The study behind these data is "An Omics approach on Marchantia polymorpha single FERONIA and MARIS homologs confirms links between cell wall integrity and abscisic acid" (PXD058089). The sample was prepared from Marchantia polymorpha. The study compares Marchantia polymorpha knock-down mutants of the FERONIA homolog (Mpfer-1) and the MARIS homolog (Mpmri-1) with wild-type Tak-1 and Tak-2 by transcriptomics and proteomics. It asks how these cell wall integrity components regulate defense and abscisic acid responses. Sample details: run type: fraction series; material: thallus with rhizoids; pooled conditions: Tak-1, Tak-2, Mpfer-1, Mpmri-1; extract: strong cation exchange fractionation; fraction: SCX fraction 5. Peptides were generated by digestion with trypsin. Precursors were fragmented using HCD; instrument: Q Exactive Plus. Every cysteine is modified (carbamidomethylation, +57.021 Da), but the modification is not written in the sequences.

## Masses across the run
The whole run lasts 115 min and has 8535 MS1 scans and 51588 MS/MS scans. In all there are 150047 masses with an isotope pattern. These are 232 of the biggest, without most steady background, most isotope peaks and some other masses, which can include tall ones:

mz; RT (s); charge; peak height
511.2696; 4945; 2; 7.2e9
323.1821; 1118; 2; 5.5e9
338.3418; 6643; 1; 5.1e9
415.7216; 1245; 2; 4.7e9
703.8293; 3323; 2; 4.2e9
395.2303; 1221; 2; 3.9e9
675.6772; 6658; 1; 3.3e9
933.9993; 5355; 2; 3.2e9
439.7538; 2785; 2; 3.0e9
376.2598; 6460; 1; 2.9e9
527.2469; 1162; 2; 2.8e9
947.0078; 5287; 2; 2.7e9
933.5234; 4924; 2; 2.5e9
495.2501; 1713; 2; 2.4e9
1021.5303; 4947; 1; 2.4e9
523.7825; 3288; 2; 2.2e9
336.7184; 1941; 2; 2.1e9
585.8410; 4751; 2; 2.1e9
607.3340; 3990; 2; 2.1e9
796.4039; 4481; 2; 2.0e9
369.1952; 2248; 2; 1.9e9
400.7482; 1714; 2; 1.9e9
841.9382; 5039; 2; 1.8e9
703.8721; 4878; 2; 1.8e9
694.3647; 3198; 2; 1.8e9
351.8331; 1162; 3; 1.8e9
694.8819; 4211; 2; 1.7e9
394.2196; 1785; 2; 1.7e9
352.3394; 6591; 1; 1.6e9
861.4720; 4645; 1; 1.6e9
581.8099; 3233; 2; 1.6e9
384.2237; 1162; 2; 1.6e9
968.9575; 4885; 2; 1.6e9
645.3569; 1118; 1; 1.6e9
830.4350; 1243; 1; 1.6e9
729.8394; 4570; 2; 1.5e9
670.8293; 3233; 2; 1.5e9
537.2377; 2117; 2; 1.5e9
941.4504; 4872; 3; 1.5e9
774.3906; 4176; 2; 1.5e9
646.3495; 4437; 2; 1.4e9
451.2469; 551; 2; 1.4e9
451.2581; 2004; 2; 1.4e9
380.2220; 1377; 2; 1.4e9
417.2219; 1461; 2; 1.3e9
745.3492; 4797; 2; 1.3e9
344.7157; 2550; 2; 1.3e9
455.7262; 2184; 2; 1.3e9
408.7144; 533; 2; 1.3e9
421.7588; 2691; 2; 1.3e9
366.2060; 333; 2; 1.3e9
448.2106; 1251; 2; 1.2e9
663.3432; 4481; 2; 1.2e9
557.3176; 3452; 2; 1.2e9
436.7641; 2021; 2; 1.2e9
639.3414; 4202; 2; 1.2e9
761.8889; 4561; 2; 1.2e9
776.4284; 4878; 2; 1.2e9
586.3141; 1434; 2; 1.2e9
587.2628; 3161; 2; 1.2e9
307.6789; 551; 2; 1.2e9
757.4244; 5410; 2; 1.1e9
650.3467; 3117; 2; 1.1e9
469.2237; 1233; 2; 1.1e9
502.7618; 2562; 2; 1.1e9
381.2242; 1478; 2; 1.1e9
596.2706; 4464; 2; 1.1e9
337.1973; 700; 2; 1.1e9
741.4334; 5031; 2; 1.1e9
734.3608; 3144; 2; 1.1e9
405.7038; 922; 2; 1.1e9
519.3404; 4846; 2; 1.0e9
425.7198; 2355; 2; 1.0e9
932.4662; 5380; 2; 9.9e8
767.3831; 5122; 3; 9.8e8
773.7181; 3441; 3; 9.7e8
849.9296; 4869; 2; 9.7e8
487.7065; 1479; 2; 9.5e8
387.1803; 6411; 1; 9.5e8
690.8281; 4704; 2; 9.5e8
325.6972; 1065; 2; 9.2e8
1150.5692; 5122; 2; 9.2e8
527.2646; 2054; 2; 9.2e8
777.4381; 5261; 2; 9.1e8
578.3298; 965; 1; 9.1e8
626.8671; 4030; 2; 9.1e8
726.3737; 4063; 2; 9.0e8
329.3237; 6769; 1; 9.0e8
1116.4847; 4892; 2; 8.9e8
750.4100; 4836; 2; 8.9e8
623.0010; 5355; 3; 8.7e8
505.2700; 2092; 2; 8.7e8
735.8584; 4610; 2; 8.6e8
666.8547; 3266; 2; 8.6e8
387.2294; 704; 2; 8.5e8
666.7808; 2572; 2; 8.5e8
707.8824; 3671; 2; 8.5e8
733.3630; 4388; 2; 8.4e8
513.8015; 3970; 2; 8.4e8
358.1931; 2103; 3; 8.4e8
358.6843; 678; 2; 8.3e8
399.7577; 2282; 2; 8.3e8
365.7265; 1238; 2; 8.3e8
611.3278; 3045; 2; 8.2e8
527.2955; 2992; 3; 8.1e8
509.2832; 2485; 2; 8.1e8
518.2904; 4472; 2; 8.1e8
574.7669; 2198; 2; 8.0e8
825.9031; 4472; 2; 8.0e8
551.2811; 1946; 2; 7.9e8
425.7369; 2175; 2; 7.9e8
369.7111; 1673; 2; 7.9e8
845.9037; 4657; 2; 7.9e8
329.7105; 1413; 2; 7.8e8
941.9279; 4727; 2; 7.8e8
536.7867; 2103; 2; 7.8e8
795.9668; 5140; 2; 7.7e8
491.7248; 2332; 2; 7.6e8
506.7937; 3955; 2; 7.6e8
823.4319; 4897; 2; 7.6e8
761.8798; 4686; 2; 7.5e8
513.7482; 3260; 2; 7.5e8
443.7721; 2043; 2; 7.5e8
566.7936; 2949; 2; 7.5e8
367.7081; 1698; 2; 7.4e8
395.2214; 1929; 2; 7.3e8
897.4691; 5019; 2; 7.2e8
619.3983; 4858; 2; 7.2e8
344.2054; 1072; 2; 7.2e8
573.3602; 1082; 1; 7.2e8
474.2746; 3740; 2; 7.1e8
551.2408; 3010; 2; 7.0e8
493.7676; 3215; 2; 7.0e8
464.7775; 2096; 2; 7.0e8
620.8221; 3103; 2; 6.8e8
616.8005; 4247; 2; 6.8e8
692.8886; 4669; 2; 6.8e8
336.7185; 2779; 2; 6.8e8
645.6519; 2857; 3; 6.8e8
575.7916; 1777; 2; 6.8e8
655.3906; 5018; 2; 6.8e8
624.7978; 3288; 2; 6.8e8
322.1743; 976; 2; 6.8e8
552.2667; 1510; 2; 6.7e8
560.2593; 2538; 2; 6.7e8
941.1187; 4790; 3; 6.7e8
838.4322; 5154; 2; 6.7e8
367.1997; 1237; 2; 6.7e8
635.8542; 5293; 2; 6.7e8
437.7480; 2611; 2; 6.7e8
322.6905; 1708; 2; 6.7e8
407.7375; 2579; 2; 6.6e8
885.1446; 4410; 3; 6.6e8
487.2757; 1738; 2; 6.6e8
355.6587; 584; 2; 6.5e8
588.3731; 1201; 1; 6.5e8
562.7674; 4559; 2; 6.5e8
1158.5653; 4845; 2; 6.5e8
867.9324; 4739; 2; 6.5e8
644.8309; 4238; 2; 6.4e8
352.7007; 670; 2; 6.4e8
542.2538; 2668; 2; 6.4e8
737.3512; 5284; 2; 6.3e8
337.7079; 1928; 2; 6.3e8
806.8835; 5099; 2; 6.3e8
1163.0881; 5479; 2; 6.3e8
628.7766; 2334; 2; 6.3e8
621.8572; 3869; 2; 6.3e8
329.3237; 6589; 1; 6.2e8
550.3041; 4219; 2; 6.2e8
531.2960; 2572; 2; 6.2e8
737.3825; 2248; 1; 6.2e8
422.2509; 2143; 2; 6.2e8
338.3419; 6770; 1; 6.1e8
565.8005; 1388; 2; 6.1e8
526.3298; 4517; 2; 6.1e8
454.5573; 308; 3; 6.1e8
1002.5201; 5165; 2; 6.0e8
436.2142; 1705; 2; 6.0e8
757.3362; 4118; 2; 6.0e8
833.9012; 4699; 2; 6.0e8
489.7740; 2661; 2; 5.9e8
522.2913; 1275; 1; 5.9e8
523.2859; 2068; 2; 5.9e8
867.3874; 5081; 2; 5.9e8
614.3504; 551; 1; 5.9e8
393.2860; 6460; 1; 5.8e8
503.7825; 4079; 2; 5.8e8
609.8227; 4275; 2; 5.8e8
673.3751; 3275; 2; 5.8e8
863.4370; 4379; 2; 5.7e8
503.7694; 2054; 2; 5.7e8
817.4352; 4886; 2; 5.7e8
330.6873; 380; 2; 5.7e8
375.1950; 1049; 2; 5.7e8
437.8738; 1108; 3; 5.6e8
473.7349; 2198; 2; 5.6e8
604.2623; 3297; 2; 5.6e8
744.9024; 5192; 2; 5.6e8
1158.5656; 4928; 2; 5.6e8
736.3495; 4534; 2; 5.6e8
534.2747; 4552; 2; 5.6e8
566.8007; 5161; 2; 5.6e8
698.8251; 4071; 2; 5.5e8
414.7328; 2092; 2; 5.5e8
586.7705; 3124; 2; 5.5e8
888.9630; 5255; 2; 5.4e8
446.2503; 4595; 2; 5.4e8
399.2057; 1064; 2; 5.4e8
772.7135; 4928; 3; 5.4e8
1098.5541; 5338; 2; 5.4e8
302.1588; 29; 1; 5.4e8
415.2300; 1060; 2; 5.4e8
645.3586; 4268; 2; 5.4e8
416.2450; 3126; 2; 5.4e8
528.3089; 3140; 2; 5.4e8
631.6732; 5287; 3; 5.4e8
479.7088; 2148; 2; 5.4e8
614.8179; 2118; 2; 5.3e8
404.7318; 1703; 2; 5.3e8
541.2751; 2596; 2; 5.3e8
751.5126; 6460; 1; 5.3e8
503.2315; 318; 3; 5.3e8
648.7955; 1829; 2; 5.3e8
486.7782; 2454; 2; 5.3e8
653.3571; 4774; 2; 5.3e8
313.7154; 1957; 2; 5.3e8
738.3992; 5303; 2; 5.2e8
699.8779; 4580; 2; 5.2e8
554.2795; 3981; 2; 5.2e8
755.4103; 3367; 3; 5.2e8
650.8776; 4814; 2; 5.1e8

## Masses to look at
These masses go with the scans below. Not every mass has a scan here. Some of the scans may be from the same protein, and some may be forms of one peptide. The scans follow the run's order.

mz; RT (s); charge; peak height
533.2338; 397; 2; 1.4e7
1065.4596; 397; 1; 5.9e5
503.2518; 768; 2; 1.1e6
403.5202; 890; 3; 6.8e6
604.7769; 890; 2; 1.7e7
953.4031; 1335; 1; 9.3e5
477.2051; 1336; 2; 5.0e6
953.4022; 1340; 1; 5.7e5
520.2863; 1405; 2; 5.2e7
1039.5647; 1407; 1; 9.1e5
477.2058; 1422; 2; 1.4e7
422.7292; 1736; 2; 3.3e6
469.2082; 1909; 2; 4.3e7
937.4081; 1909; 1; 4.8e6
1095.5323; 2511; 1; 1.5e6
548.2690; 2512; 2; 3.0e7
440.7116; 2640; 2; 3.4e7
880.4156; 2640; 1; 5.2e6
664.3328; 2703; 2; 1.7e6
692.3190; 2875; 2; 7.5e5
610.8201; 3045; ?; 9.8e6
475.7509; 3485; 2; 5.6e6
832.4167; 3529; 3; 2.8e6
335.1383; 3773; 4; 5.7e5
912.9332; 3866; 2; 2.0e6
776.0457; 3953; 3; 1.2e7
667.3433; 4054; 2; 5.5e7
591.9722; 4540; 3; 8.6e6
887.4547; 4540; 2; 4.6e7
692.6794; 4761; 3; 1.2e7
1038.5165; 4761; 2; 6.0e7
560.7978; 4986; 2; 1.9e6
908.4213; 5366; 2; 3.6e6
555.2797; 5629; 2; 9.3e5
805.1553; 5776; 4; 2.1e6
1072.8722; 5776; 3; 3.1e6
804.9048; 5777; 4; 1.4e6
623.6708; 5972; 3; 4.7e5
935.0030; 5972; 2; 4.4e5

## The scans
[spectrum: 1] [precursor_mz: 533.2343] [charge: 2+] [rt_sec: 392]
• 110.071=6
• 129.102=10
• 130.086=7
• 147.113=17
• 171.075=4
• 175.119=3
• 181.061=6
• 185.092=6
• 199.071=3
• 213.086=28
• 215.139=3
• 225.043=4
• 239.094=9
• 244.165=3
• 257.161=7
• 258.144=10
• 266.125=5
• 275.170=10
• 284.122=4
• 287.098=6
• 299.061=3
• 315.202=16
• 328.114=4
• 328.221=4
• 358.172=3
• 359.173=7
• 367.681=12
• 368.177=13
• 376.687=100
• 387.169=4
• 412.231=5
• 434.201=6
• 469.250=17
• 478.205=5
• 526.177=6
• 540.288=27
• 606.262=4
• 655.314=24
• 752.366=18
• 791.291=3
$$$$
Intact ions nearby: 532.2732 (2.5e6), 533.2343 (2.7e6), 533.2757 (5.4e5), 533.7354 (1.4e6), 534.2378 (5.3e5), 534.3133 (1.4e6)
Match: [Gln->pyro-Glu]-QSDPDAGHQK
Reliability: confident
From: Eukaryotic translation initiation factor 3 subunit I (AXG93_4022s1010, A0A176VZ51)
Fragment assignments: 110.071: immonium H, 129.102: y1-18, 130.086: y1-17, 147.113: y1, 171.075: a2, 181.061: b2-18, 185.092: int DP-28, 199.071: b2, 213.086: int DP, 257.161: y2-18, 258.144: y2-17, 266.125: int HQ, 275.170: y2, 284.122: int PDA, 328.114: int DPD, 367.681: y7-18(2+), 368.177: y7-17(2+), 376.687: y7(2+), 412.231: y3, 434.201: y8(2+), 469.250: y4, 478.205: int PDAGH, 526.177: b5, 540.288: y5, 606.262: int PDAGHQ, 655.314: y6, 752.366: y7, 791.291: b8

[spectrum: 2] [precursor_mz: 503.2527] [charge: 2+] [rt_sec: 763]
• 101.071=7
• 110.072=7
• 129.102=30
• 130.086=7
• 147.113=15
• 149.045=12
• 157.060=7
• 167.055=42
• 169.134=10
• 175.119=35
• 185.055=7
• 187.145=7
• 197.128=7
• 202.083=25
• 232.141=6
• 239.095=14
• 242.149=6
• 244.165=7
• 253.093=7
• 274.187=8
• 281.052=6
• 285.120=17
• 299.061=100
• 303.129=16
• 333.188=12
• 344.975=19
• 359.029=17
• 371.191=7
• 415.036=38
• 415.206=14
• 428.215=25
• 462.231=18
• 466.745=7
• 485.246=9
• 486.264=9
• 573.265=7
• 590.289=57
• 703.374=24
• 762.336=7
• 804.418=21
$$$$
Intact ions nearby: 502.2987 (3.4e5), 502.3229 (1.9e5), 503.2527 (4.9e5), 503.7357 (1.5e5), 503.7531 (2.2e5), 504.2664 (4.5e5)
Match: SNTIQESAR
Reliability: confident
From: Uncharacterized protein (AXG93_4225s1520, A0A176WRU4)
Fragment assignments: 101.071: immonium Q, 175.119: y1, 185.055: b2-17, 202.083: b2, 285.120: b3-18, 303.129: b3, 333.188: y3, 371.191: int IQE, 462.231: y4, 573.265: y5-17, 590.289: y5, 703.374: y6, 804.418: y7

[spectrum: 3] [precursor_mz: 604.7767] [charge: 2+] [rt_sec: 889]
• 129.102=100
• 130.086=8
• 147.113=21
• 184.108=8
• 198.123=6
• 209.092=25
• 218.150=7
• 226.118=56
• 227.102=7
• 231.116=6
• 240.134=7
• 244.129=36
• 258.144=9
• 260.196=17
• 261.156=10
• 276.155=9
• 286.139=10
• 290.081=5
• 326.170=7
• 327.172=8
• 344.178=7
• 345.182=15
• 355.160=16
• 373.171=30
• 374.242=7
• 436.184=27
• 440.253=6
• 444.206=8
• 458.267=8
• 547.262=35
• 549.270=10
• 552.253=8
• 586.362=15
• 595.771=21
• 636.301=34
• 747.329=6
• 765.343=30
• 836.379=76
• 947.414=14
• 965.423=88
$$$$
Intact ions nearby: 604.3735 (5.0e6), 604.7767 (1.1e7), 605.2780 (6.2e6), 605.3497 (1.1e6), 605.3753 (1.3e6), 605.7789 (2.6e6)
Match: DKEAESLCEK
Reliability: confident
From: Transmembrane 9 superfamily member (AXG93_4343s1660, A0A176VWY3)
Fragment assignments: 129.102: y1-18, 130.086: y1-17, 147.113: y1, 226.118: b2-18, 227.102: b2-17, 244.129: b2, 258.144: y2-18, 276.155: y2, 290.081: int CE, 355.160: b3-18, 373.171: b3, 436.184: y3, 444.206: b4, 547.262: y9(2+), 549.270: y4, 595.771: precursor-18(2+), 636.301: y5, 747.329: y6-18, 765.343: y6, 836.379: y7, 947.414: y8-18, 965.423: y8

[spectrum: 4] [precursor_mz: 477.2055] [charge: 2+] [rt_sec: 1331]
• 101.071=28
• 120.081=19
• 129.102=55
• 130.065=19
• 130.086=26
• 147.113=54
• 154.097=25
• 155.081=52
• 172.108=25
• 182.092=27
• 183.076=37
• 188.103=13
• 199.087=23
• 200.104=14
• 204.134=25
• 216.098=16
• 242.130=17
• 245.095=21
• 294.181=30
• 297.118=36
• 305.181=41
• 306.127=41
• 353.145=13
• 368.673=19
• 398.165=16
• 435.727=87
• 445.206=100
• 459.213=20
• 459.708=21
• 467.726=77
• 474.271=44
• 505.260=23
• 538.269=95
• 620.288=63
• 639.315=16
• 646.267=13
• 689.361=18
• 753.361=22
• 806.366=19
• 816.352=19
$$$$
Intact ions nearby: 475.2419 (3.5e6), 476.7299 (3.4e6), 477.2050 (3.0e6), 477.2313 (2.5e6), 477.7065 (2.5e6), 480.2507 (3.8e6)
Match: M[Oxidation]WDAETGK
Reliability: confident
From: Eukaryotic translation initiation factor 3 subunit I (AXG93_4022s1010, A0A176VZ51)
Fragment assignments: 129.102: y1-18, 130.086: y1-17, 147.113: y1, 204.134: y2, 305.181: y3, 306.127: a2, 445.206: precursor-64(2+), 505.260: y5, 620.288: y6, 806.366: y7

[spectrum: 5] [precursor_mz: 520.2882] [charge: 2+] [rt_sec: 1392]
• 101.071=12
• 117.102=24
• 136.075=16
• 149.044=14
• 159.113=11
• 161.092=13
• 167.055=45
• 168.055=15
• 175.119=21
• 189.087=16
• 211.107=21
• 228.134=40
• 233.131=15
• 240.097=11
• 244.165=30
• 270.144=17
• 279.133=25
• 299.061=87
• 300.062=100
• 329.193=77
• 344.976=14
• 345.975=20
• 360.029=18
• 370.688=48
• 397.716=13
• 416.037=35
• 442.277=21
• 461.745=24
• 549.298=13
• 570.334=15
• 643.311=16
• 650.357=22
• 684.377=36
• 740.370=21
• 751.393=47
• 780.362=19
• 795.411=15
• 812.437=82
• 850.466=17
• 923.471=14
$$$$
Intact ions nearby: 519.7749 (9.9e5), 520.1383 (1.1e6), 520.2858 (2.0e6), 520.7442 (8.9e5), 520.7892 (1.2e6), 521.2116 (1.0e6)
Match: VQQNQLPGR
Reliability: confident
From: PsbP C-terminal domain-containing protein (AXG93_4689s1060, A0A176WLW7)
Fragment assignments: 101.071: immonium Q, 175.119: y1, 211.107: b2-17, 228.134: b2, 329.193: y3, 442.277: y4, 570.334: y5, 684.377: y6, 795.411: y7-17, 812.437: y7, 923.471: y8-17

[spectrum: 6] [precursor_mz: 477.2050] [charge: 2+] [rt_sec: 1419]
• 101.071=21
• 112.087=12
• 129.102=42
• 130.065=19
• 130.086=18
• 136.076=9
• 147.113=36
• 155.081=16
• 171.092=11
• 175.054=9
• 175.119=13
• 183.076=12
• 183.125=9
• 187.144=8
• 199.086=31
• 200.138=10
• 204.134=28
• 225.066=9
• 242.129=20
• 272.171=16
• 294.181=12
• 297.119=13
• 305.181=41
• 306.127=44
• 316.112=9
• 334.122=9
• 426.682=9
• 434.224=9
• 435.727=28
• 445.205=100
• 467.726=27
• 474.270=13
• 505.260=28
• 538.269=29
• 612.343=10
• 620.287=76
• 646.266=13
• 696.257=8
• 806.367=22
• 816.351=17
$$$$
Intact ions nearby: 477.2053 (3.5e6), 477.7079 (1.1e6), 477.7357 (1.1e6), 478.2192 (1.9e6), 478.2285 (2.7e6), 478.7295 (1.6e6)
Same precursor as scan 4. Recurring here: scan 4's y1, y2, y3, y5, y6 and y7.
Match: M[Oxidation]WDAETGK
Reliability: confident
From: Eukaryotic translation initiation factor 3 subunit I (AXG93_4022s1010, A0A176VZ51)
Fragment assignments: 129.102: y1-18, 130.086: y1-17, 147.113: y1, 204.134: y2, 305.181: y3, 306.127: a2, 316.112: b2-18, 334.122: b2, 434.224: y4, 445.205: precursor-64(2+), 505.260: y5, 620.287: y6, 806.367: y7

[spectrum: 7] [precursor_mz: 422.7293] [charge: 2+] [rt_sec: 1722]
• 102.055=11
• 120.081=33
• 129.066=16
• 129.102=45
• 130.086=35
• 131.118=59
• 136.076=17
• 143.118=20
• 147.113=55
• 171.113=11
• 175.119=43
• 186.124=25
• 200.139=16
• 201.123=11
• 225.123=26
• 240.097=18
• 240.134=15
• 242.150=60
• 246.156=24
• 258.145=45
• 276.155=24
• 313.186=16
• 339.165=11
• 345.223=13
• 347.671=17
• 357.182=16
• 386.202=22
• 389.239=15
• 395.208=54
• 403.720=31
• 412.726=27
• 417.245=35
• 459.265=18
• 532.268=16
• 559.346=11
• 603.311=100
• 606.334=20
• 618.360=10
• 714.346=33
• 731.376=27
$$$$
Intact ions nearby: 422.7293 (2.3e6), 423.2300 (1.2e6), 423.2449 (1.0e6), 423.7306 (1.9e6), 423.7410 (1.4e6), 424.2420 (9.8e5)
Match: LQADLER
Reliability: probable
From: Protein farnesyltransferase subunit beta (Mp_7g16450, A0AAF6C0D3)
Fragment assignments: 102.055: immonium E, 175.119: y1, 225.123: b2-17, 242.150: b2, 313.186: b3, 357.182: y6-18(2+), 417.245: y3, 532.268: y4, 603.311: y5, 714.346: y6-17, 731.376: y6

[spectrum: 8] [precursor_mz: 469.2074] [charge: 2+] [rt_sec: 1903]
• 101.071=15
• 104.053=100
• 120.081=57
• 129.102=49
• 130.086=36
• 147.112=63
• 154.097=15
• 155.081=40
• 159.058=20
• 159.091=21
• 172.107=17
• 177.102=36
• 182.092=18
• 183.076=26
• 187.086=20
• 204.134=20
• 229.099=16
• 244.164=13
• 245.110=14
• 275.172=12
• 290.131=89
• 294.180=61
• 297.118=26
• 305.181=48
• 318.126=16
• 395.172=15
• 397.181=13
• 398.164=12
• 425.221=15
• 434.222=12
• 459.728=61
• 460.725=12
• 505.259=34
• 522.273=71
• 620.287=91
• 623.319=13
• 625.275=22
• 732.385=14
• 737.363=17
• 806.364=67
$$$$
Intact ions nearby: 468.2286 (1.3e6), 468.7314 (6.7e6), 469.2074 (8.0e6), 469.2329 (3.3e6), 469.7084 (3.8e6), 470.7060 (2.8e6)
Relative to scan 6, the neutral mass is about 16.00 Da lighter. Recurring here: scan 6's y1, y2, y3, y4, y5, y6 and y7. Moved by the same mass: that scan's b2 to 318.126.
Match: MWDAETGK
Reliability: confident
From: Eukaryotic translation initiation factor 3 subunit I (AXG93_4022s1010, A0A176VZ51)
Fragment assignments: 104.053: immonium M, 129.102: y1-18, 130.086: y1-17, 147.112: y1, 159.091: immonium W, 204.134: y2, 290.131: a2, 305.181: y3, 318.126: b2, 395.172: y7-17(2+), 434.222: y4, 505.259: y5, 620.287: y6, 806.364: y7
Looks chimeric with: QANTPMFK/2 at m/z 468.73, with 294.180: y2, 425.221: y3, 522.273: y4, 623.319: y5, 737.363: y6

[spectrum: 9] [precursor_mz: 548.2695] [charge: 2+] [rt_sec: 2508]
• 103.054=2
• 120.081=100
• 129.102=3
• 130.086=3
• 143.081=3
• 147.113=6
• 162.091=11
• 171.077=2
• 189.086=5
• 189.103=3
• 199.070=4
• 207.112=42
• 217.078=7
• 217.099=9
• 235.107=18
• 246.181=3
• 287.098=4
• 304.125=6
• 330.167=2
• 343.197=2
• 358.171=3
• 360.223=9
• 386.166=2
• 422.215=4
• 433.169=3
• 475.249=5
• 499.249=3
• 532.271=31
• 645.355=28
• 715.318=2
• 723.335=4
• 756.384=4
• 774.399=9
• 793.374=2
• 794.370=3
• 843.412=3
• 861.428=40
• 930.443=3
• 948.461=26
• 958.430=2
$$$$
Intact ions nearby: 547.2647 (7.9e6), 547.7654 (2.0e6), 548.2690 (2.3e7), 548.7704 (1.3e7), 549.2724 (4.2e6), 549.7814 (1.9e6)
Match: FSSELGDNVK
Reliability: confident
From: PsbP C-terminal domain-containing protein (AXG93_4689s1060, A0A176WLW7)
Fragment assignments: 120.081: immonium F, 129.102: y1-18, 130.086: y1-17, 147.113: y1, 207.112: a2, 217.099: b2-18, 235.107: b2, 246.181: y2, 287.098: int GDN, 304.125: b3-18, 330.167: int SEL, 343.197: y3-17, 360.223: y3, 386.166: int GDNV, 422.215: y8-18(2+), 433.169: b4-18, 475.249: y4, 532.271: y5, 645.355: y6, 756.384: y7-18, 774.399: y7, 843.412: y8-18, 861.428: y8, 930.443: y9-18, 948.461: y9

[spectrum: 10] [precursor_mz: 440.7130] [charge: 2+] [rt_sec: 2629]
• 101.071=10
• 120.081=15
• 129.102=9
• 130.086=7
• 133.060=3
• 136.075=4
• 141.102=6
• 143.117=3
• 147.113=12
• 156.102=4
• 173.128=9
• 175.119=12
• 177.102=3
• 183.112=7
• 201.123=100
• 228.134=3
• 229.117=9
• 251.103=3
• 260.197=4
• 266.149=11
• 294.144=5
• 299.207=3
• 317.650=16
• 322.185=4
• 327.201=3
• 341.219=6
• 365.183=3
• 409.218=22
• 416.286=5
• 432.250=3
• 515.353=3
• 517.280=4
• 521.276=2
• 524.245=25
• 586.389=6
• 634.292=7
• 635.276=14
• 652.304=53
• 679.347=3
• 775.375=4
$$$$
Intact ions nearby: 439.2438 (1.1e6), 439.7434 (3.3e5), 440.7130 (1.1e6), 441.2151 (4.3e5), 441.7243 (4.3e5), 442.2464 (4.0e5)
Match: DIQDSFR
Reliability: probable
From: PsbP C-terminal domain-containing protein (AXG93_4689s1060, A0A176WLW7)
Fragment assignments: 101.071: immonium Q, 120.081: immonium F, 175.119: y1, 201.123: a2, 229.117: b2, 317.650: y5-18(2+), 322.185: y2, 409.218: y3, 524.245: y4, 634.292: y5-18, 635.276: y5-17, 652.304: y5

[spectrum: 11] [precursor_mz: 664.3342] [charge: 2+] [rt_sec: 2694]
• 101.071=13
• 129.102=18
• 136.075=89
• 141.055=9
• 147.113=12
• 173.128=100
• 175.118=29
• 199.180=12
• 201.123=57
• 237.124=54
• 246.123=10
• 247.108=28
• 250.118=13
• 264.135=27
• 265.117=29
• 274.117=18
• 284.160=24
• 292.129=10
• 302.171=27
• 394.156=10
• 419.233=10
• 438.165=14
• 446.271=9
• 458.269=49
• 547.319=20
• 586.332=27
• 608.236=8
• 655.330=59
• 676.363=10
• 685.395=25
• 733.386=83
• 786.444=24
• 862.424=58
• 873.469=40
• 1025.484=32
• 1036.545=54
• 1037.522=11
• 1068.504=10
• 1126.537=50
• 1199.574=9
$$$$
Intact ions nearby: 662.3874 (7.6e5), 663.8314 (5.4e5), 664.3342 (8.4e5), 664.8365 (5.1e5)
Match: SITYEGETATVR at M+1
Reliability: confident
From: Uncharacterized protein (Mp_1g28270, A0AAF6AV62)
Fragment assignments: 136.075: immonium Y, 173.128: a2, 175.118: y1, 201.123: b2, 237.124: int TY-28, 247.108: int TY-18, 265.117: int TY, 284.160: b3-18, 302.171: b3, 446.271: y4, 547.319: y5, 676.363: y6, 733.386: y7, 862.424: y8, 1025.484: y9, 1126.537: y10

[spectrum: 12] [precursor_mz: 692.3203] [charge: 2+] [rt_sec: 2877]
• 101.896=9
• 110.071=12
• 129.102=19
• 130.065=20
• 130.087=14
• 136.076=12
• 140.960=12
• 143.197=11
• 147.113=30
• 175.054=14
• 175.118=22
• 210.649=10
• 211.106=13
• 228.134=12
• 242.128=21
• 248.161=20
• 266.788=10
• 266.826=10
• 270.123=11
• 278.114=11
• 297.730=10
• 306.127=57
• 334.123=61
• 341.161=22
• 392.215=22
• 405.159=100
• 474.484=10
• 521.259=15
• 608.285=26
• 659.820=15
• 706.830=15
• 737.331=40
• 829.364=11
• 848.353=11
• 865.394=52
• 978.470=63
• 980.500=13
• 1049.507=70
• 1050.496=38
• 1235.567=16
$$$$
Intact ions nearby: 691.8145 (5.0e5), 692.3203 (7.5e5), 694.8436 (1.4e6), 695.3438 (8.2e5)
Match: M[Oxidation]WALQESEGSTK at M+1
Reliability: likely
Other candidates: MW[Oxidation]ALQESEGSTK at M+1 (unlikely)
These differ only in where the modification sits.
From: Uncharacterized protein (Mp_1g19940, A0AAF6AS35)
Fragment assignments, taking the likeliest candidate: 129.102: y1-18, 130.087: y1-17, 147.113: y1, 248.161: y2, 270.123: b2-64, 306.127: a2, 334.123: b2, 341.161: b3-64, 392.215: y4, 405.159: b3, 521.259: y5, 608.285: y6, 659.820: precursor-64(2+), 737.331: y7, 848.353: y8-17, 865.394: y8, 978.470: y9, 1049.507: y10, 1235.567: y11

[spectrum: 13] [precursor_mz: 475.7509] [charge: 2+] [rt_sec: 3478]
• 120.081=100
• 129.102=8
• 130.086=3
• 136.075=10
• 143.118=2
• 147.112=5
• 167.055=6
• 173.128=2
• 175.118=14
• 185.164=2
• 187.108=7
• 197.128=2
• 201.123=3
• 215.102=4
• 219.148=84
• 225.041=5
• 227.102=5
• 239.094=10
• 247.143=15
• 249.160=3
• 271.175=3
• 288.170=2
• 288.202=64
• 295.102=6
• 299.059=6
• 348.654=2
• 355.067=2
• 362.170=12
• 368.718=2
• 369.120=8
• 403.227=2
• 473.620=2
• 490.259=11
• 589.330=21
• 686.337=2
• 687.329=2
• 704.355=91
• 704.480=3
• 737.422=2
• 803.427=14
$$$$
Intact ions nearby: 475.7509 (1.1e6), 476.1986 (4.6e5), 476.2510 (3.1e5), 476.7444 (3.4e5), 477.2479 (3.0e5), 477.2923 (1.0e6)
Match: FVDVSDIR
Reliability: confident
From: Ran guanine nucleotide release factor (AXG93_2584s1440, A0A176VGS7)
Fragment assignments: 120.081: immonium F, 175.118: y1, 187.108: int VS, 215.102: int VD, 219.148: a2, 247.143: b2, 271.175: y2-17, 288.202: y2, 362.170: b3, 403.227: y3, 490.259: y4, 589.330: y5, 687.329: y6-17, 704.355: y6, 803.427: y7

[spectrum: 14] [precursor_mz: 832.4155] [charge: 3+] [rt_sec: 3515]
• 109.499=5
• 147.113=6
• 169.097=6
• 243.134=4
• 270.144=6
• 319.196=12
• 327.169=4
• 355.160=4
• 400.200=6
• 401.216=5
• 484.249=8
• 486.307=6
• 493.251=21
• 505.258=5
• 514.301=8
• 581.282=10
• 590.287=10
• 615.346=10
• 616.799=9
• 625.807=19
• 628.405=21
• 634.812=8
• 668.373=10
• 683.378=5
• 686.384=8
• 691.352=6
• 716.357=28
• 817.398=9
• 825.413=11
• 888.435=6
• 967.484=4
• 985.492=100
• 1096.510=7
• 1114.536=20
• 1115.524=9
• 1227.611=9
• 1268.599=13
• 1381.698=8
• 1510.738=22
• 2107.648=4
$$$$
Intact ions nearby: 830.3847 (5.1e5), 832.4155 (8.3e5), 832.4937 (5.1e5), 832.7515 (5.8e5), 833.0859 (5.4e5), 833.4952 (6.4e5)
Match: LDNRPQTPSSTALEPATPEEVSR
Reliability: probable
From: Ran guanine nucleotide release factor (AXG93_2584s1440, A0A176VGS7)
Fragment assignments: 169.097: int PA, 243.134: int LE, 270.144: int PAT, 400.200: y7-18(2+), 484.249: y9-18(2+), 493.251: y9(2+), 505.258: b9(2+), 590.287: b11-18(2+), 625.807: b12-18(2+), 634.812: b12(2+), 691.352: b13(2+), 716.357: y6, 817.398: y7, 825.413: b7, 888.435: y8, 967.484: y9-18, 985.492: y9, 1096.510: y10-18, 1114.536: y10, 1227.611: y11, 1268.599: b12, 1381.698: b13, 1510.738: b14

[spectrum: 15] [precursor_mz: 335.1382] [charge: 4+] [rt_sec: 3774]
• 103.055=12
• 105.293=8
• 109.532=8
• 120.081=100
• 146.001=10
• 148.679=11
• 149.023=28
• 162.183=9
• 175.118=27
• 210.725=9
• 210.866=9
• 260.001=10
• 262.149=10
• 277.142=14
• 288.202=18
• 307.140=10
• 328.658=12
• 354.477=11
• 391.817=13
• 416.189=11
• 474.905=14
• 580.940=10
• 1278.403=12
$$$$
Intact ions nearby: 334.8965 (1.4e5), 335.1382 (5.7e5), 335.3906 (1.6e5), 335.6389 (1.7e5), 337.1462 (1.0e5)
Match: not identified

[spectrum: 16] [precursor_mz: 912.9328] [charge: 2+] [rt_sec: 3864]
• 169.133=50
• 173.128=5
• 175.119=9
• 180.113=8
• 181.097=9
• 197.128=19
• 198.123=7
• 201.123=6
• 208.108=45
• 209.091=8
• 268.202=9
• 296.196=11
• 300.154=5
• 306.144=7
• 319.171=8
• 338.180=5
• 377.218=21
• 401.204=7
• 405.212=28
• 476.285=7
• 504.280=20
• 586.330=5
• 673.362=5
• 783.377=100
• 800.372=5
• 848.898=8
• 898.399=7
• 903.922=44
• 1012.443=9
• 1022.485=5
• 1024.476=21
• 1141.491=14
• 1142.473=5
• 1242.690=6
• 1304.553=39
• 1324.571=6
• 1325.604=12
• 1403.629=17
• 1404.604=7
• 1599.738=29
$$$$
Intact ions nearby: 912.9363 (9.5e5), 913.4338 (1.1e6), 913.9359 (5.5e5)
Match: QPPVVYENDPGQYYR
Reliability: confident
From: Uncharacterized protein (AXG93_4316s1620, A0A176VSD6)
Fragment assignments: 169.133: int PV-28, 175.119: y1, 197.128: int PV, 198.123: a2, 208.108: b2-18, 209.091: b2-17, 296.196: int PVV, 306.144: b3-17, 338.180: y2, 405.212: b4-17, 504.280: b5-17, 783.377: y6, 800.372: y13(2+), 848.898: y14(2+), 898.399: y7, 903.922: precursor-18(2+), 1012.443: y8, 1024.476: b9-18, 1141.491: y9, 1304.553: y10, 1403.629: y11, 1599.738: y13
Looks chimeric with: TVAEVSCQFESPAVSGR/2 at m/z 912.43, with 201.123: b2, 319.171: y3, 401.204: b4, 586.330: y6, 673.362: y7

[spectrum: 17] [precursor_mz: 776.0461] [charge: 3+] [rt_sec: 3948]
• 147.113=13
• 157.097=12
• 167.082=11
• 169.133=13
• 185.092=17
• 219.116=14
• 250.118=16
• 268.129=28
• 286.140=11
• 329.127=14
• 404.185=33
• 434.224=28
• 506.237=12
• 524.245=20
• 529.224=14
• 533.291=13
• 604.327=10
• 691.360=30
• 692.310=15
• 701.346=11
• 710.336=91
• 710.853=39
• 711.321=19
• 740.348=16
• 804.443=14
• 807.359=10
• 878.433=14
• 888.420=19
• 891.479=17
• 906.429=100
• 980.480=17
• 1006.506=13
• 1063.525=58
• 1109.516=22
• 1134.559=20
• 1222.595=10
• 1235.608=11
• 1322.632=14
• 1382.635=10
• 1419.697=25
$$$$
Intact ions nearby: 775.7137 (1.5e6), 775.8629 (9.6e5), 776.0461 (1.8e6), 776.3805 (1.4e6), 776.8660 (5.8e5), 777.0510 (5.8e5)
Match: ETHGVGEPVPSTAGDSLSAVTADK at M+1
Reliability: confident
From: Protein farnesyltransferase subunit beta (Mp_7g16450, A0AAF6C0D3)
Fragment assignments: 147.113: y1, 157.097: int GV, 167.082: int PS-18, 185.092: int PS, 268.129: int VGE-18, 286.140: int VGE, 404.185: b8(2+), 434.224: y4, 506.237: b5-18, 524.245: b5, 529.224: int PSTAGD, 533.291: y5, 604.327: y6, 691.360: y7, 701.346: y15-18(2+), 804.443: y8, 807.359: b8, 878.433: a9, 888.420: b9-18, 891.479: y9, 906.429: b9, 1006.506: y10, 1063.525: y11, 1134.559: y12, 1235.608: y13, 1322.632: y14, 1419.697: y15

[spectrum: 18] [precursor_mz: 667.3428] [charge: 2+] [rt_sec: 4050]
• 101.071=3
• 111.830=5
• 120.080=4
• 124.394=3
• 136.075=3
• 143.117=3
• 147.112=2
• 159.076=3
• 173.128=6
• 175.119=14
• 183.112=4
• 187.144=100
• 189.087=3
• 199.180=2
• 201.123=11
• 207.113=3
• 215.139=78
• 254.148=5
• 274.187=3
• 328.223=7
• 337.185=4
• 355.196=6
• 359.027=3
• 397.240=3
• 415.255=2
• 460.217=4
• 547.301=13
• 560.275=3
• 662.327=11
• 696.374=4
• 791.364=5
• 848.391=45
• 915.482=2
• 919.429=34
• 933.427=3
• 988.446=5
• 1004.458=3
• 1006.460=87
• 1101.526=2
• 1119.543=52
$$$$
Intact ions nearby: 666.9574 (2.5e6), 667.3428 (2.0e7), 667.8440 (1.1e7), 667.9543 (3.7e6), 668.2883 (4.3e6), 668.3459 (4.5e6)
Match: TIISAGEDCLVR
Reliability: confident
From: Eukaryotic translation initiation factor 3 subunit I (AXG93_4022s1010, A0A176VZ51)
Fragment assignments: 159.076: int SA, 173.128: int IS-28, 175.119: y1, 183.112: int IS-18, 187.144: a2, 201.123: int IS, 215.139: b2, 274.187: y2, 328.223: b3, 397.240: b4-18, 415.255: b4, 460.217: y8(2+), 547.301: y4, 560.275: y10(2+), 662.327: y5, 791.364: y6, 848.391: y7, 919.429: y8, 988.446: y9-18, 1006.460: y9, 1101.526: y10-18, 1119.543: y10

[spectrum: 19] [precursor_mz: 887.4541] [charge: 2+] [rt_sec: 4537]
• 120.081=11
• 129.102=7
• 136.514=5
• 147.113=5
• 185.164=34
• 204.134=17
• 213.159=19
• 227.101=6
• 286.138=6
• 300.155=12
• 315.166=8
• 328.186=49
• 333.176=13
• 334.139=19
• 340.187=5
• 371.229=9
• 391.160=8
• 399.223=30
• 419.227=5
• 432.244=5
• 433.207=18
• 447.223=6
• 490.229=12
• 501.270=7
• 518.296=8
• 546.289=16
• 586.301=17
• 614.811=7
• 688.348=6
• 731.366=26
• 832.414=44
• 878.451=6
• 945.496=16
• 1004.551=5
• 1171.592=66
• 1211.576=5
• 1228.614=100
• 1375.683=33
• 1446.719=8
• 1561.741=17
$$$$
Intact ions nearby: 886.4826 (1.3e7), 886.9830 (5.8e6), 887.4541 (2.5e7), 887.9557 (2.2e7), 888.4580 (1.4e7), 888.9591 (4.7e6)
Match: VIDAFGPEITGQNVEGK
Reliability: confident
From: PsbP C-terminal domain-containing protein (AXG93_4689s1060, A0A176WLW7)
Fragment assignments: 120.081: immonium F, 129.102: y1-18, 147.113: y1, 185.164: a2, 204.134: y2, 213.159: b2, 227.101: int PE, 286.138: int VEG, 300.155: int IDA, 315.166: y3-18, 328.186: b3, 333.176: y3, 334.139: int DAF, 340.187: int PEI, 371.229: a4, 391.160: int DAFG, 399.223: b4, 432.244: y4, 447.223: int IDAF, 518.296: a5, 546.289: b5, 586.301: y11(2+), 614.811: y12(2+), 688.348: y13(2+), 731.366: y7, 832.414: y8, 878.451: precursor-18(2+), 945.496: y9, 1171.592: y11, 1228.614: b12, 1375.683: y13, 1446.719: y14, 1561.741: y15

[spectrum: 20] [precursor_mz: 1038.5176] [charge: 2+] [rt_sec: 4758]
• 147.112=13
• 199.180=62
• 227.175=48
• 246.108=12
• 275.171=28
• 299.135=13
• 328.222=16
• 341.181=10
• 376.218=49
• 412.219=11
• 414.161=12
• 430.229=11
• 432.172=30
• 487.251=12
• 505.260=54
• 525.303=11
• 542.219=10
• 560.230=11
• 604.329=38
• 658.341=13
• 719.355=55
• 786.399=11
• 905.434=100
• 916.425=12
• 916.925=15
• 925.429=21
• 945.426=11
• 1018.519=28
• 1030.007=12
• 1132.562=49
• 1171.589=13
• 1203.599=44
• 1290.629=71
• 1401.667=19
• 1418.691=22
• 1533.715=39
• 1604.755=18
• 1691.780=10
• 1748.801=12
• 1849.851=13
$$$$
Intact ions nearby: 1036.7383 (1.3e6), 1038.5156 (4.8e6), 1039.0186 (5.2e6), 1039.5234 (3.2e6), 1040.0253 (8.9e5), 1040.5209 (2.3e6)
Match: LITGSADQSANIWDVETGAK
Reliability: confident
From: Eukaryotic translation initiation factor 3 subunit I (AXG93_4022s1010, A0A176VZ51)
Fragment assignments: 147.112: y1, 199.180: a2, 227.175: b2, 246.108: int TGS, 275.171: y3, 328.222: b3, 376.218: y4, 487.251: y5-18, 505.260: y5, 525.303: b6-18, 604.329: y6, 658.341: b7, 719.355: y7, 786.399: b8, 905.434: y8, 916.425: y18-18(2+), 916.925: y18-18(2+) iso1, 925.429: y18(2+), 1018.519: y9, 1030.007: precursor-17(2+), 1132.562: y10, 1171.589: b12, 1203.599: y11, 1290.629: y12, 1401.667: y13-17, 1418.691: y13, 1533.715: y14, 1604.755: y15, 1691.780: y16, 1748.801: y17, 1849.851: y18

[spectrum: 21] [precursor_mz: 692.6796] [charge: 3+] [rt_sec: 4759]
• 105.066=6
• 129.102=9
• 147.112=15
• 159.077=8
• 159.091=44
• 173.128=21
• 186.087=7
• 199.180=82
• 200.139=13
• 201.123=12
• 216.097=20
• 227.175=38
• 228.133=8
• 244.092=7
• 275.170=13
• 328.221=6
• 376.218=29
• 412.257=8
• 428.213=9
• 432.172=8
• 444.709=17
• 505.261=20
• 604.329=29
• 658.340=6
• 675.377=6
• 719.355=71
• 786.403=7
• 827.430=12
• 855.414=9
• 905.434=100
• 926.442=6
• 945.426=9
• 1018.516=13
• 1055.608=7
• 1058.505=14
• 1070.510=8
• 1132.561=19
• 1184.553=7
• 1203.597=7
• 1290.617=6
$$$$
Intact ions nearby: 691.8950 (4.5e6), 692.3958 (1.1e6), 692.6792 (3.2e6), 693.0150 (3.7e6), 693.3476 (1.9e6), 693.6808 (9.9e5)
Same neutral mass as scan 20, in a different charge state and at about the same time. Shared peaks include that scan's y4, y5, y6, y7, y8, y9, y10 and y11.
Match: LITGSADQSANIWDVETGAK
Reliability: confident
From: Eukaryotic translation initiation factor 3 subunit I (AXG93_4022s1010, A0A176VZ51)
Fragment assignments: 129.102: y1-18, 147.112: y1, 159.077: int TG, 159.091: immonium W, 186.087: int AN, 199.180: a2, 200.139: y2-18, 201.123: y2-17, 216.097: int QS, 227.175: b2, 228.133: int NI, 244.092: int DQ, 275.170: y3, 328.221: b3, 376.218: y4, 444.709: y8-17(2+), 505.261: y5, 604.329: y6, 658.340: b7, 719.355: y7, 786.403: b8, 855.414: b9-18, 905.434: y8, 1018.516: y9, 1058.505: b11, 1132.561: y10, 1203.597: y11

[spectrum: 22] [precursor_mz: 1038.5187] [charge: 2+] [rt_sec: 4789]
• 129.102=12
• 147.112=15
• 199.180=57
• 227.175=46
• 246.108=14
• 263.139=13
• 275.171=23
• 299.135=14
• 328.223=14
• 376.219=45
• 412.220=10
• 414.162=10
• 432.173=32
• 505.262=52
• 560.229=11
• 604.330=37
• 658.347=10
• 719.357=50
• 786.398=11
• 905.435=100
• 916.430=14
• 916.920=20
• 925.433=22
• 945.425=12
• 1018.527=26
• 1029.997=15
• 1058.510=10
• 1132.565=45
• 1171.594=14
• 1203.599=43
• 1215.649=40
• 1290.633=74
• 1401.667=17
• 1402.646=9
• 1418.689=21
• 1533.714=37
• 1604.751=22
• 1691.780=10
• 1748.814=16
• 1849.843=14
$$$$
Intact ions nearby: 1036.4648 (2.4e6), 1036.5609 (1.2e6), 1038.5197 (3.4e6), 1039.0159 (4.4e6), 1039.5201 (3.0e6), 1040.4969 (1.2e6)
The same precursor as scan 20. Shared peaks include that scan's y12, y13, y14, y15, y16, y17, y18 and y18(2+).
Match: LITGSADQSANIWDVETGAK
Reliability: confident
From: Eukaryotic translation initiation factor 3 subunit I (AXG93_4022s1010, A0A176VZ51)
Fragment assignments: 129.102: y1-18, 147.112: y1, 199.180: a2, 227.175: b2, 246.108: int TGS, 275.171: y3, 328.223: b3, 376.219: y4, 505.262: y5, 604.330: y6, 719.357: y7, 786.398: b8, 905.435: y8, 916.430: y18-18(2+), 916.920: y18-17(2+), 925.433: y18(2+), 1018.527: y9, 1029.997: precursor-17(2+), 1058.510: b11, 1132.565: y10, 1171.594: b12, 1203.599: y11, 1290.633: y12, 1401.667: y13-17, 1418.689: y13, 1533.714: y14, 1604.751: y15, 1691.780: y16, 1748.814: y17, 1849.843: y18

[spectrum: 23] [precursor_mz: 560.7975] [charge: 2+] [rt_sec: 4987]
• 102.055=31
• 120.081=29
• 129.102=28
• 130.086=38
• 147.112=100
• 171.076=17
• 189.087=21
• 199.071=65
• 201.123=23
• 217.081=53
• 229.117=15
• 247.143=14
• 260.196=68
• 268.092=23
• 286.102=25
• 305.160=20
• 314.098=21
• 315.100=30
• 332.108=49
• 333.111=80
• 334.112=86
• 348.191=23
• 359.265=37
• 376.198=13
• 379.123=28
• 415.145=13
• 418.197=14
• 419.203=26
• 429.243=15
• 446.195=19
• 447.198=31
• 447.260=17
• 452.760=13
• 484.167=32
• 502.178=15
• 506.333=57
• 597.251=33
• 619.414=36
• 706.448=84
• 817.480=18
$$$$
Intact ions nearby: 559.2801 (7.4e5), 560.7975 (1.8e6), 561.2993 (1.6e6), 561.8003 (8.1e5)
Match: [Gln->pyro-Glu]-QSSESLFVIK
Reliability: confident
From: Eukaryotic translation initiation factor 3 subunit I (AXG93_4022s1010, A0A176VZ51)
Fragment assignments: 102.055: immonium E, 120.081: immonium F, 129.102: y1-18, 130.086: y1-17, 147.112: y1, 171.076: a2, 189.087: int SE-28, 199.071: b2, 201.123: int SL, 217.081: int SE, 247.143: int FV, 260.196: y2, 268.092: b3-18, 286.102: b3, 348.191: int SLF, 359.265: y3, 415.145: b4, 447.260: int SLFV, 452.760: y8-18(2+), 484.167: b5-18, 502.178: b5, 506.333: y4, 597.251: b6-18, 619.414: y5, 706.448: y6, 817.480: y7-18

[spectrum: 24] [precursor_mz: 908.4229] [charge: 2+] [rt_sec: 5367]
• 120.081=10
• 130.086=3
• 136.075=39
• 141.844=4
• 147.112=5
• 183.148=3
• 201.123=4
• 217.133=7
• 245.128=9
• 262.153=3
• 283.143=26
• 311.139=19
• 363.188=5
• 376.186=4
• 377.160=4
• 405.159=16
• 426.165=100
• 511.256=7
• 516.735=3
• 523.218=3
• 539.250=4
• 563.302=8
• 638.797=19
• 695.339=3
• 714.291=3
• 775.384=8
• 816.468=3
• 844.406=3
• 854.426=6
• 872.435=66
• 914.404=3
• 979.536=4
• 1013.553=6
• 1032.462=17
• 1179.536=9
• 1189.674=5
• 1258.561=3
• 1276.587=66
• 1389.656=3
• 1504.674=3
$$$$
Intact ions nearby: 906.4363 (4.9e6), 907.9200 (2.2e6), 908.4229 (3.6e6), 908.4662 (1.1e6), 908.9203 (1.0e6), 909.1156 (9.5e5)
Match: YFDLPFCPPDSLSEK at M+1
Reliability: confident
From: Transmembrane 9 superfamily member (AXG93_4343s1660, A0A176VWY3)
Fragment assignments: 120.081: immonium F, 130.086: y1-17, 136.075: immonium Y, 147.112: y1, 201.123: int SL, 217.133: int PF-28, 245.128: int PF, 283.143: a2, 311.139: b2, 363.188: y3, 376.186: int FDL, 405.159: int PFC, 426.165: b3, 511.256: a4, 516.735: y9(2+), 539.250: b4, 563.302: y5, 638.797: y11(2+), 695.339: y12(2+), 714.291: int PFCPPD, 775.384: y7, 854.426: y8-18, 872.435: y8, 1032.462: y9, 1179.536: y10, 1258.561: y11-18, 1276.587: y11, 1389.656: y12

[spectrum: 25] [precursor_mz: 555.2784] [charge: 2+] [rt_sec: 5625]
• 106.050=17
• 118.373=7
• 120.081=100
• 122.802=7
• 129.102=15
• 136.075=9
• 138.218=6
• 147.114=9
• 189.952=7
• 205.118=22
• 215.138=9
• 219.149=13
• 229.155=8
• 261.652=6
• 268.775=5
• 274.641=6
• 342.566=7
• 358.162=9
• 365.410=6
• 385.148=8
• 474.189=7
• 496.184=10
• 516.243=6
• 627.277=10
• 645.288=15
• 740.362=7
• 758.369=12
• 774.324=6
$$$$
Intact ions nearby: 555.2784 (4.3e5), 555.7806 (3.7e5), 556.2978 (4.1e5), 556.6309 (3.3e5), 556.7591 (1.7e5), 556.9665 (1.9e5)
Match: IEDWTLFVS
Reliability: probable
From: Ran guanine nucleotide release factor (AXG93_2584s1440, A0A176VGS7)
Fragment assignments: 106.050: y1, 120.081: immonium F, 205.118: y2, 215.138: a2, 358.162: b3, 516.243: int DWTL, 627.277: b5-18, 645.288: b5, 740.362: b6-18, 758.369: b6

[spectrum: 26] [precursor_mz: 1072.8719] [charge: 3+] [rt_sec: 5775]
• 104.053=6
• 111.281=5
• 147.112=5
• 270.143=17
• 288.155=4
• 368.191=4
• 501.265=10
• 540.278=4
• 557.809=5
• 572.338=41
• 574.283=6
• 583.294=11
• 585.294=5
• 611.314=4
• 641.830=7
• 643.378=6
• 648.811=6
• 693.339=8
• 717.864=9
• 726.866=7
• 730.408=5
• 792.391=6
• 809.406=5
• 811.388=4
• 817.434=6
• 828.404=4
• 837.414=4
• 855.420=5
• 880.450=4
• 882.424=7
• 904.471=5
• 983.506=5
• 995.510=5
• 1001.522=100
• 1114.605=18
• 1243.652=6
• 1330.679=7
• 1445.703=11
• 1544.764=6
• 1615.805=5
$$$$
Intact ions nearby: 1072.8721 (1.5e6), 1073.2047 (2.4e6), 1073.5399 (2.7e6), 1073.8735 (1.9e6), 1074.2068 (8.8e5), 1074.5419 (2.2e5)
Match: STVPAGAATAAAEALTSMAVDSELPSSSAPTNLK
Reliability: probable
From: Uncharacterized protein (AXG93_167s1370, A0A176WQQ4)
Fragment assignments: 104.053: immonium M, 147.112: y1, 270.143: b3-18, 288.155: b3, 368.191: int PAGAA, 501.265: y10(2+), 557.809: y11(2+), 572.338: y5, 643.378: y6, 730.408: y7, 809.406: b10-18, 817.434: y8, 880.450: b11-18, 904.471: y9, 983.506: y10-18, 1001.522: y10, 1114.605: y11, 1243.652: y12, 1330.679: y13, 1445.703: y14, 1544.764: y15, 1615.805: y16

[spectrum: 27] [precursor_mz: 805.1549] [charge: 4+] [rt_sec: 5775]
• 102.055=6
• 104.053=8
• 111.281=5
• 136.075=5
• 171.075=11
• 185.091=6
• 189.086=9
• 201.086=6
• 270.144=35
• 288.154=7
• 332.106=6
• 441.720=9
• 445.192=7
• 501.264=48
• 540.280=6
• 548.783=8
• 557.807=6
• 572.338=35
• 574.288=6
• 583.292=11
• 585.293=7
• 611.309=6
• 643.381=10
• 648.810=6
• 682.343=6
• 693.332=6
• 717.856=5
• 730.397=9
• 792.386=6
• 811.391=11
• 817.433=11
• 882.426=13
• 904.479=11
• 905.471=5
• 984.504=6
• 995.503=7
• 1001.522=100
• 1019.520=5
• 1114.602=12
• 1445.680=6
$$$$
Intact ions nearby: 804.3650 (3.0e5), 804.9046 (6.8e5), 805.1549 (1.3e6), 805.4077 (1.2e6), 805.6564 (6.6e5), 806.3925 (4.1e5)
Match: STVPAGAATAAAEALTSMAVDSELPSSSAPTNLK at M+1
Reliability: probable
From: Uncharacterized protein (AXG93_167s1370, A0A176WQQ4)
Fragment assignments: 102.055: immonium E, 104.053: immonium M, 171.075: b2-18, 185.091: int PS, 189.086: b2, 201.086: int AE, 270.144: b3-18, 288.154: b3, 332.106: int DSE, 445.192: int DSEL, 501.264: y10(2+), 557.807: y11(2+), 572.338: y5, 643.381: y6, 730.397: y7, 817.433: y8, 904.479: y9, 984.504: y10-17, 1001.522: y10, 1114.602: y11

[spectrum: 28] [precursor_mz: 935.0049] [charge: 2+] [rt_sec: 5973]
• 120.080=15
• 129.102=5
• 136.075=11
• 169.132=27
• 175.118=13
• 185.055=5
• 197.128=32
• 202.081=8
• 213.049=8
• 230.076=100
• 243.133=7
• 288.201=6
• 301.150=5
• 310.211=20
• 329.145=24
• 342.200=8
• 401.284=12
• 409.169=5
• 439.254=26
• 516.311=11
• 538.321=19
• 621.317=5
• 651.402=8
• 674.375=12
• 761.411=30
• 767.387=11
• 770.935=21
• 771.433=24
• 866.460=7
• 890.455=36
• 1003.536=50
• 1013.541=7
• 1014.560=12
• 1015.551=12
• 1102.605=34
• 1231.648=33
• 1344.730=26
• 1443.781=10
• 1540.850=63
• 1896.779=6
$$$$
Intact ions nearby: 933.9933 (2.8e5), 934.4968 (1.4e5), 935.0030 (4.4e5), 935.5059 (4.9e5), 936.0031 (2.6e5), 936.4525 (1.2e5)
Match: DNVPVLEVLESSADILR
Reliability: confident
From: Hexosyltransferase (AXG93_3810s1190, A0A176VCY2)
Fragment assignments: 169.132: int VP-28, 175.118: y1, 197.128: int VP, 202.081: a2, 213.049: b2-17, 230.076: b2, 243.133: int LE, 288.201: y2, 301.150: a3, 310.211: int PVL, 329.145: b3, 342.200: int VLE, 401.284: y3, 409.169: b4-17, 439.254: int PVLE, 516.311: y4, 538.321: int PVLEV, 621.317: b6-17, 651.402: int PVLEVL, 674.375: y6, 761.411: y7, 767.387: b7, 770.935: y14(2+), 771.433: y14(2+) iso1, 866.460: b8, 890.455: y8, 1003.536: y9, 1102.605: y10, 1231.648: y11, 1344.730: y12, 1540.850: y14

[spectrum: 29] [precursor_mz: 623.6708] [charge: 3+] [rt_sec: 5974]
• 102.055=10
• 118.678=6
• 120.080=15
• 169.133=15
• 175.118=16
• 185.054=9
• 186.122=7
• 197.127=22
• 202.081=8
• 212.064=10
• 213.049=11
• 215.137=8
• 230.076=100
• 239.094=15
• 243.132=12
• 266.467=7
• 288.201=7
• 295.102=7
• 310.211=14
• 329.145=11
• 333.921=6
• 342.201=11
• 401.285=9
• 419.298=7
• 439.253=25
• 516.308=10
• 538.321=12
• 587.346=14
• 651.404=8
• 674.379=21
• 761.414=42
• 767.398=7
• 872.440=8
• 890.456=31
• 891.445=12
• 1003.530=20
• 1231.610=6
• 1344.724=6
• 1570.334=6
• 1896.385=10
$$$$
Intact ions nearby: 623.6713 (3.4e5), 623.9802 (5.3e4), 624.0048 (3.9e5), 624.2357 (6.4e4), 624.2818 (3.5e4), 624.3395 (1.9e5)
The same neutral mass as scan 28, at another charge and at about the same time. The peaks in common include that scan's y2, y3, y4, y6, y7, y8, y9 and y12.
Match: DNVPVLEVLESSADILR
Reliability: confident
From: Hexosyltransferase (AXG93_3810s1190, A0A176VCY2)
Fragment assignments: 102.055: immonium E, 169.133: int VP-28, 175.118: y1, 197.127: int VP, 202.081: a2, 212.064: b2-18, 213.049: b2-17, 215.137: int LE-28, 230.076: b2, 243.132: int LE, 288.201: y2, 310.211: int PVL, 329.145: b3, 342.201: int VLE, 401.285: y3, 439.253: int PVLE, 516.308: y4, 538.321: int PVLEV, 587.346: y5, 651.404: int PVLEVL, 674.379: y6, 761.414: y7, 767.398: b7, 872.440: y8-18, 890.456: y8, 1003.530: y9, 1344.724: y12

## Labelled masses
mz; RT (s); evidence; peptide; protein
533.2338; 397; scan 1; [Gln->pyro-Glu]-QSDPDAGHQK; Eukaryotic translation initiation factor 3 subunit I (A0A176VZ51)
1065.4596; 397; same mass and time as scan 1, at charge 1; [Gln->pyro-Glu]-QSDPDAGHQK; Eukaryotic translation initiation factor 3 subunit I (A0A176VZ51)
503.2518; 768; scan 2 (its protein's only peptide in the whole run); SNTIQESAR; Uncharacterized protein (A0A176WRU4) (rests on one peptide)
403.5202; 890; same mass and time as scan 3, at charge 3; DKEAESLCEK; Transmembrane 9 superfamily member (A0A176VWY3)
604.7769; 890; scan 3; DKEAESLCEK; Transmembrane 9 superfamily member (A0A176VWY3)
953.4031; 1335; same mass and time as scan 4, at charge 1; M[Oxidation]WDAETGK; Eukaryotic translation initiation factor 3 subunit I (A0A176VZ51)
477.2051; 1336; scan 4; M[Oxidation]WDAETGK; Eukaryotic translation initiation factor 3 subunit I (A0A176VZ51)
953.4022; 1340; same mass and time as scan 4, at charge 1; M[Oxidation]WDAETGK; Eukaryotic translation initiation factor 3 subunit I (A0A176VZ51)
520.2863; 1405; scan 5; VQQNQLPGR; PsbP C-terminal domain-containing protein (A0A176WLW7)
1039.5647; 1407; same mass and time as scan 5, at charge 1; VQQNQLPGR; PsbP C-terminal domain-containing protein (A0A176WLW7)
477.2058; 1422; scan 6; M[Oxidation]WDAETGK; Eukaryotic translation initiation factor 3 subunit I (A0A176VZ51)
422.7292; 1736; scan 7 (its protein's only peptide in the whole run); LQADLER; Protein farnesyltransferase subunit beta (A0AAF6C0D3) (rests on one peptide)
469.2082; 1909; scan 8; MWDAETGK; Eukaryotic translation initiation factor 3 subunit I (A0A176VZ51)
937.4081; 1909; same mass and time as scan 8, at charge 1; MWDAETGK; Eukaryotic translation initiation factor 3 subunit I (A0A176VZ51)
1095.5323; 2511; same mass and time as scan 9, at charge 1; FSSELGDNVK; PsbP C-terminal domain-containing protein (A0A176WLW7)
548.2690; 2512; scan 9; FSSELGDNVK; PsbP C-terminal domain-containing protein (A0A176WLW7)
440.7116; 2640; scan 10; DIQDSFR; PsbP C-terminal domain-containing protein (A0A176WLW7)
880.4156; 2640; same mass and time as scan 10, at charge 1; DIQDSFR; PsbP C-terminal domain-containing protein (A0A176WLW7)
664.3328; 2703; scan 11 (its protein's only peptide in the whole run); SITYEGETATVR at M+1; Uncharacterized protein (A0AAF6AV62) (rests on one peptide)
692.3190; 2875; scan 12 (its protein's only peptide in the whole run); M[Oxidation]WALQESEGSTK at M+1 (site uncertain); Uncharacterized protein (A0AAF6AS35) (rests on one peptide)
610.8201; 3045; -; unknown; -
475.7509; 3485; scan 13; FVDVSDIR; Ran guanine nucleotide release factor (A0A176VGS7)
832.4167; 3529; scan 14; LDNRPQTPSSTALEPATPEEVSR; Ran guanine nucleotide release factor (A0A176VGS7)
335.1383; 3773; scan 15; unknown; -
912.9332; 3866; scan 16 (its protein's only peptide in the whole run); QPPVVYENDPGQYYR; Uncharacterized protein (A0A176VSD6) (rests on one peptide)
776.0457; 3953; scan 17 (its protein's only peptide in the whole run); ETHGVGEPVPSTAGDSLSAVTADK at M+1; Protein farnesyltransferase subunit beta (A0AAF6C0D3) (rests on one peptide)
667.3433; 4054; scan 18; TIISAGEDCLVR; Eukaryotic translation initiation factor 3 subunit I (A0A176VZ51)
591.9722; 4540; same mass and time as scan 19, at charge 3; VIDAFGPEITGQNVEGK; PsbP C-terminal domain-containing protein (A0A176WLW7)
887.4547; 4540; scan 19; VIDAFGPEITGQNVEGK; PsbP C-terminal domain-containing protein (A0A176WLW7)
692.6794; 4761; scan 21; LITGSADQSANIWDVETGAK; Eukaryotic translation initiation factor 3 subunit I (A0A176VZ51)
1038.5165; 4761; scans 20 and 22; LITGSADQSANIWDVETGAK; Eukaryotic translation initiation factor 3 subunit I (A0A176VZ51)
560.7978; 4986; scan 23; [Gln->pyro-Glu]-QSSESLFVIK; Eukaryotic translation initiation factor 3 subunit I (A0A176VZ51)
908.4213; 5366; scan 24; YFDLPFCPPDSLSEK at M+1; Transmembrane 9 superfamily member (A0A176VWY3)
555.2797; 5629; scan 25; IEDWTLFVS; Ran guanine nucleotide release factor (A0A176VGS7)
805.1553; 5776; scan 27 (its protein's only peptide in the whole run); STVPAGAATAAAEALTSMAVDSELPSSSAPTNLK at M+1; Uncharacterized protein (A0A176WQQ4) (rests on one peptide)
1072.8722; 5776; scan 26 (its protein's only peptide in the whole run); STVPAGAATAAAEALTSMAVDSELPSSSAPTNLK; Uncharacterized protein (A0A176WQQ4) (rests on one peptide)
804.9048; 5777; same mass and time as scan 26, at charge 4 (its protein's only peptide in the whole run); STVPAGAATAAAEALTSMAVDSELPSSSAPTNLK; Uncharacterized protein (A0A176WQQ4) (rests on one peptide)
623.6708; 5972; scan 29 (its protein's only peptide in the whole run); DNVPVLEVLESSADILR; Hexosyltransferase (A0A176VCY2) (rests on one peptide)
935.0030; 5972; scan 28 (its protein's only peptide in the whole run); DNVPVLEVLESSADILR; Hexosyltransferase (A0A176VCY2) (rests on one peptide)

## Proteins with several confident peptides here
- Scans 1, 4, 6, 8, 18, 20, 21, 22 and 23: 5 peptides of Eukaryotic translation initiation factor 3 subunit I (AXG93_4022s1010, A0A176VZ51). These scans cover residues 67-86, 134-143, 160-179 and 183-192 of its 326 residues.
- Scans 3 and 24: 2 peptides of Transmembrane 9 superfamily member (AXG93_4343s1660, A0A176VWY3). These scans cover residues 59-73 and 98-107 of its 588 residues.
- Scans 5, 9, 10 and 19: 4 peptides of PsbP C-terminal domain-containing protein (AXG93_4689s1060, A0A176WLW7). These scans cover residues 87-95, 175-184, 194-210 and 266-272 of its 275 residues.
- Scans 7 and 17: 2 peptides of Protein farnesyltransferase subunit beta (Mp_7g16450, A0AAF6C0D3). These scans cover residues 14-20 and 373-396 of its 595 residues.
- Scans 13, 14 and 25: 3 peptides of Ran guanine nucleotide release factor (AXG93_2584s1440, A0A176VGS7). These scans cover residues 46-53, 187-209 and 225-233 of its 233 residues.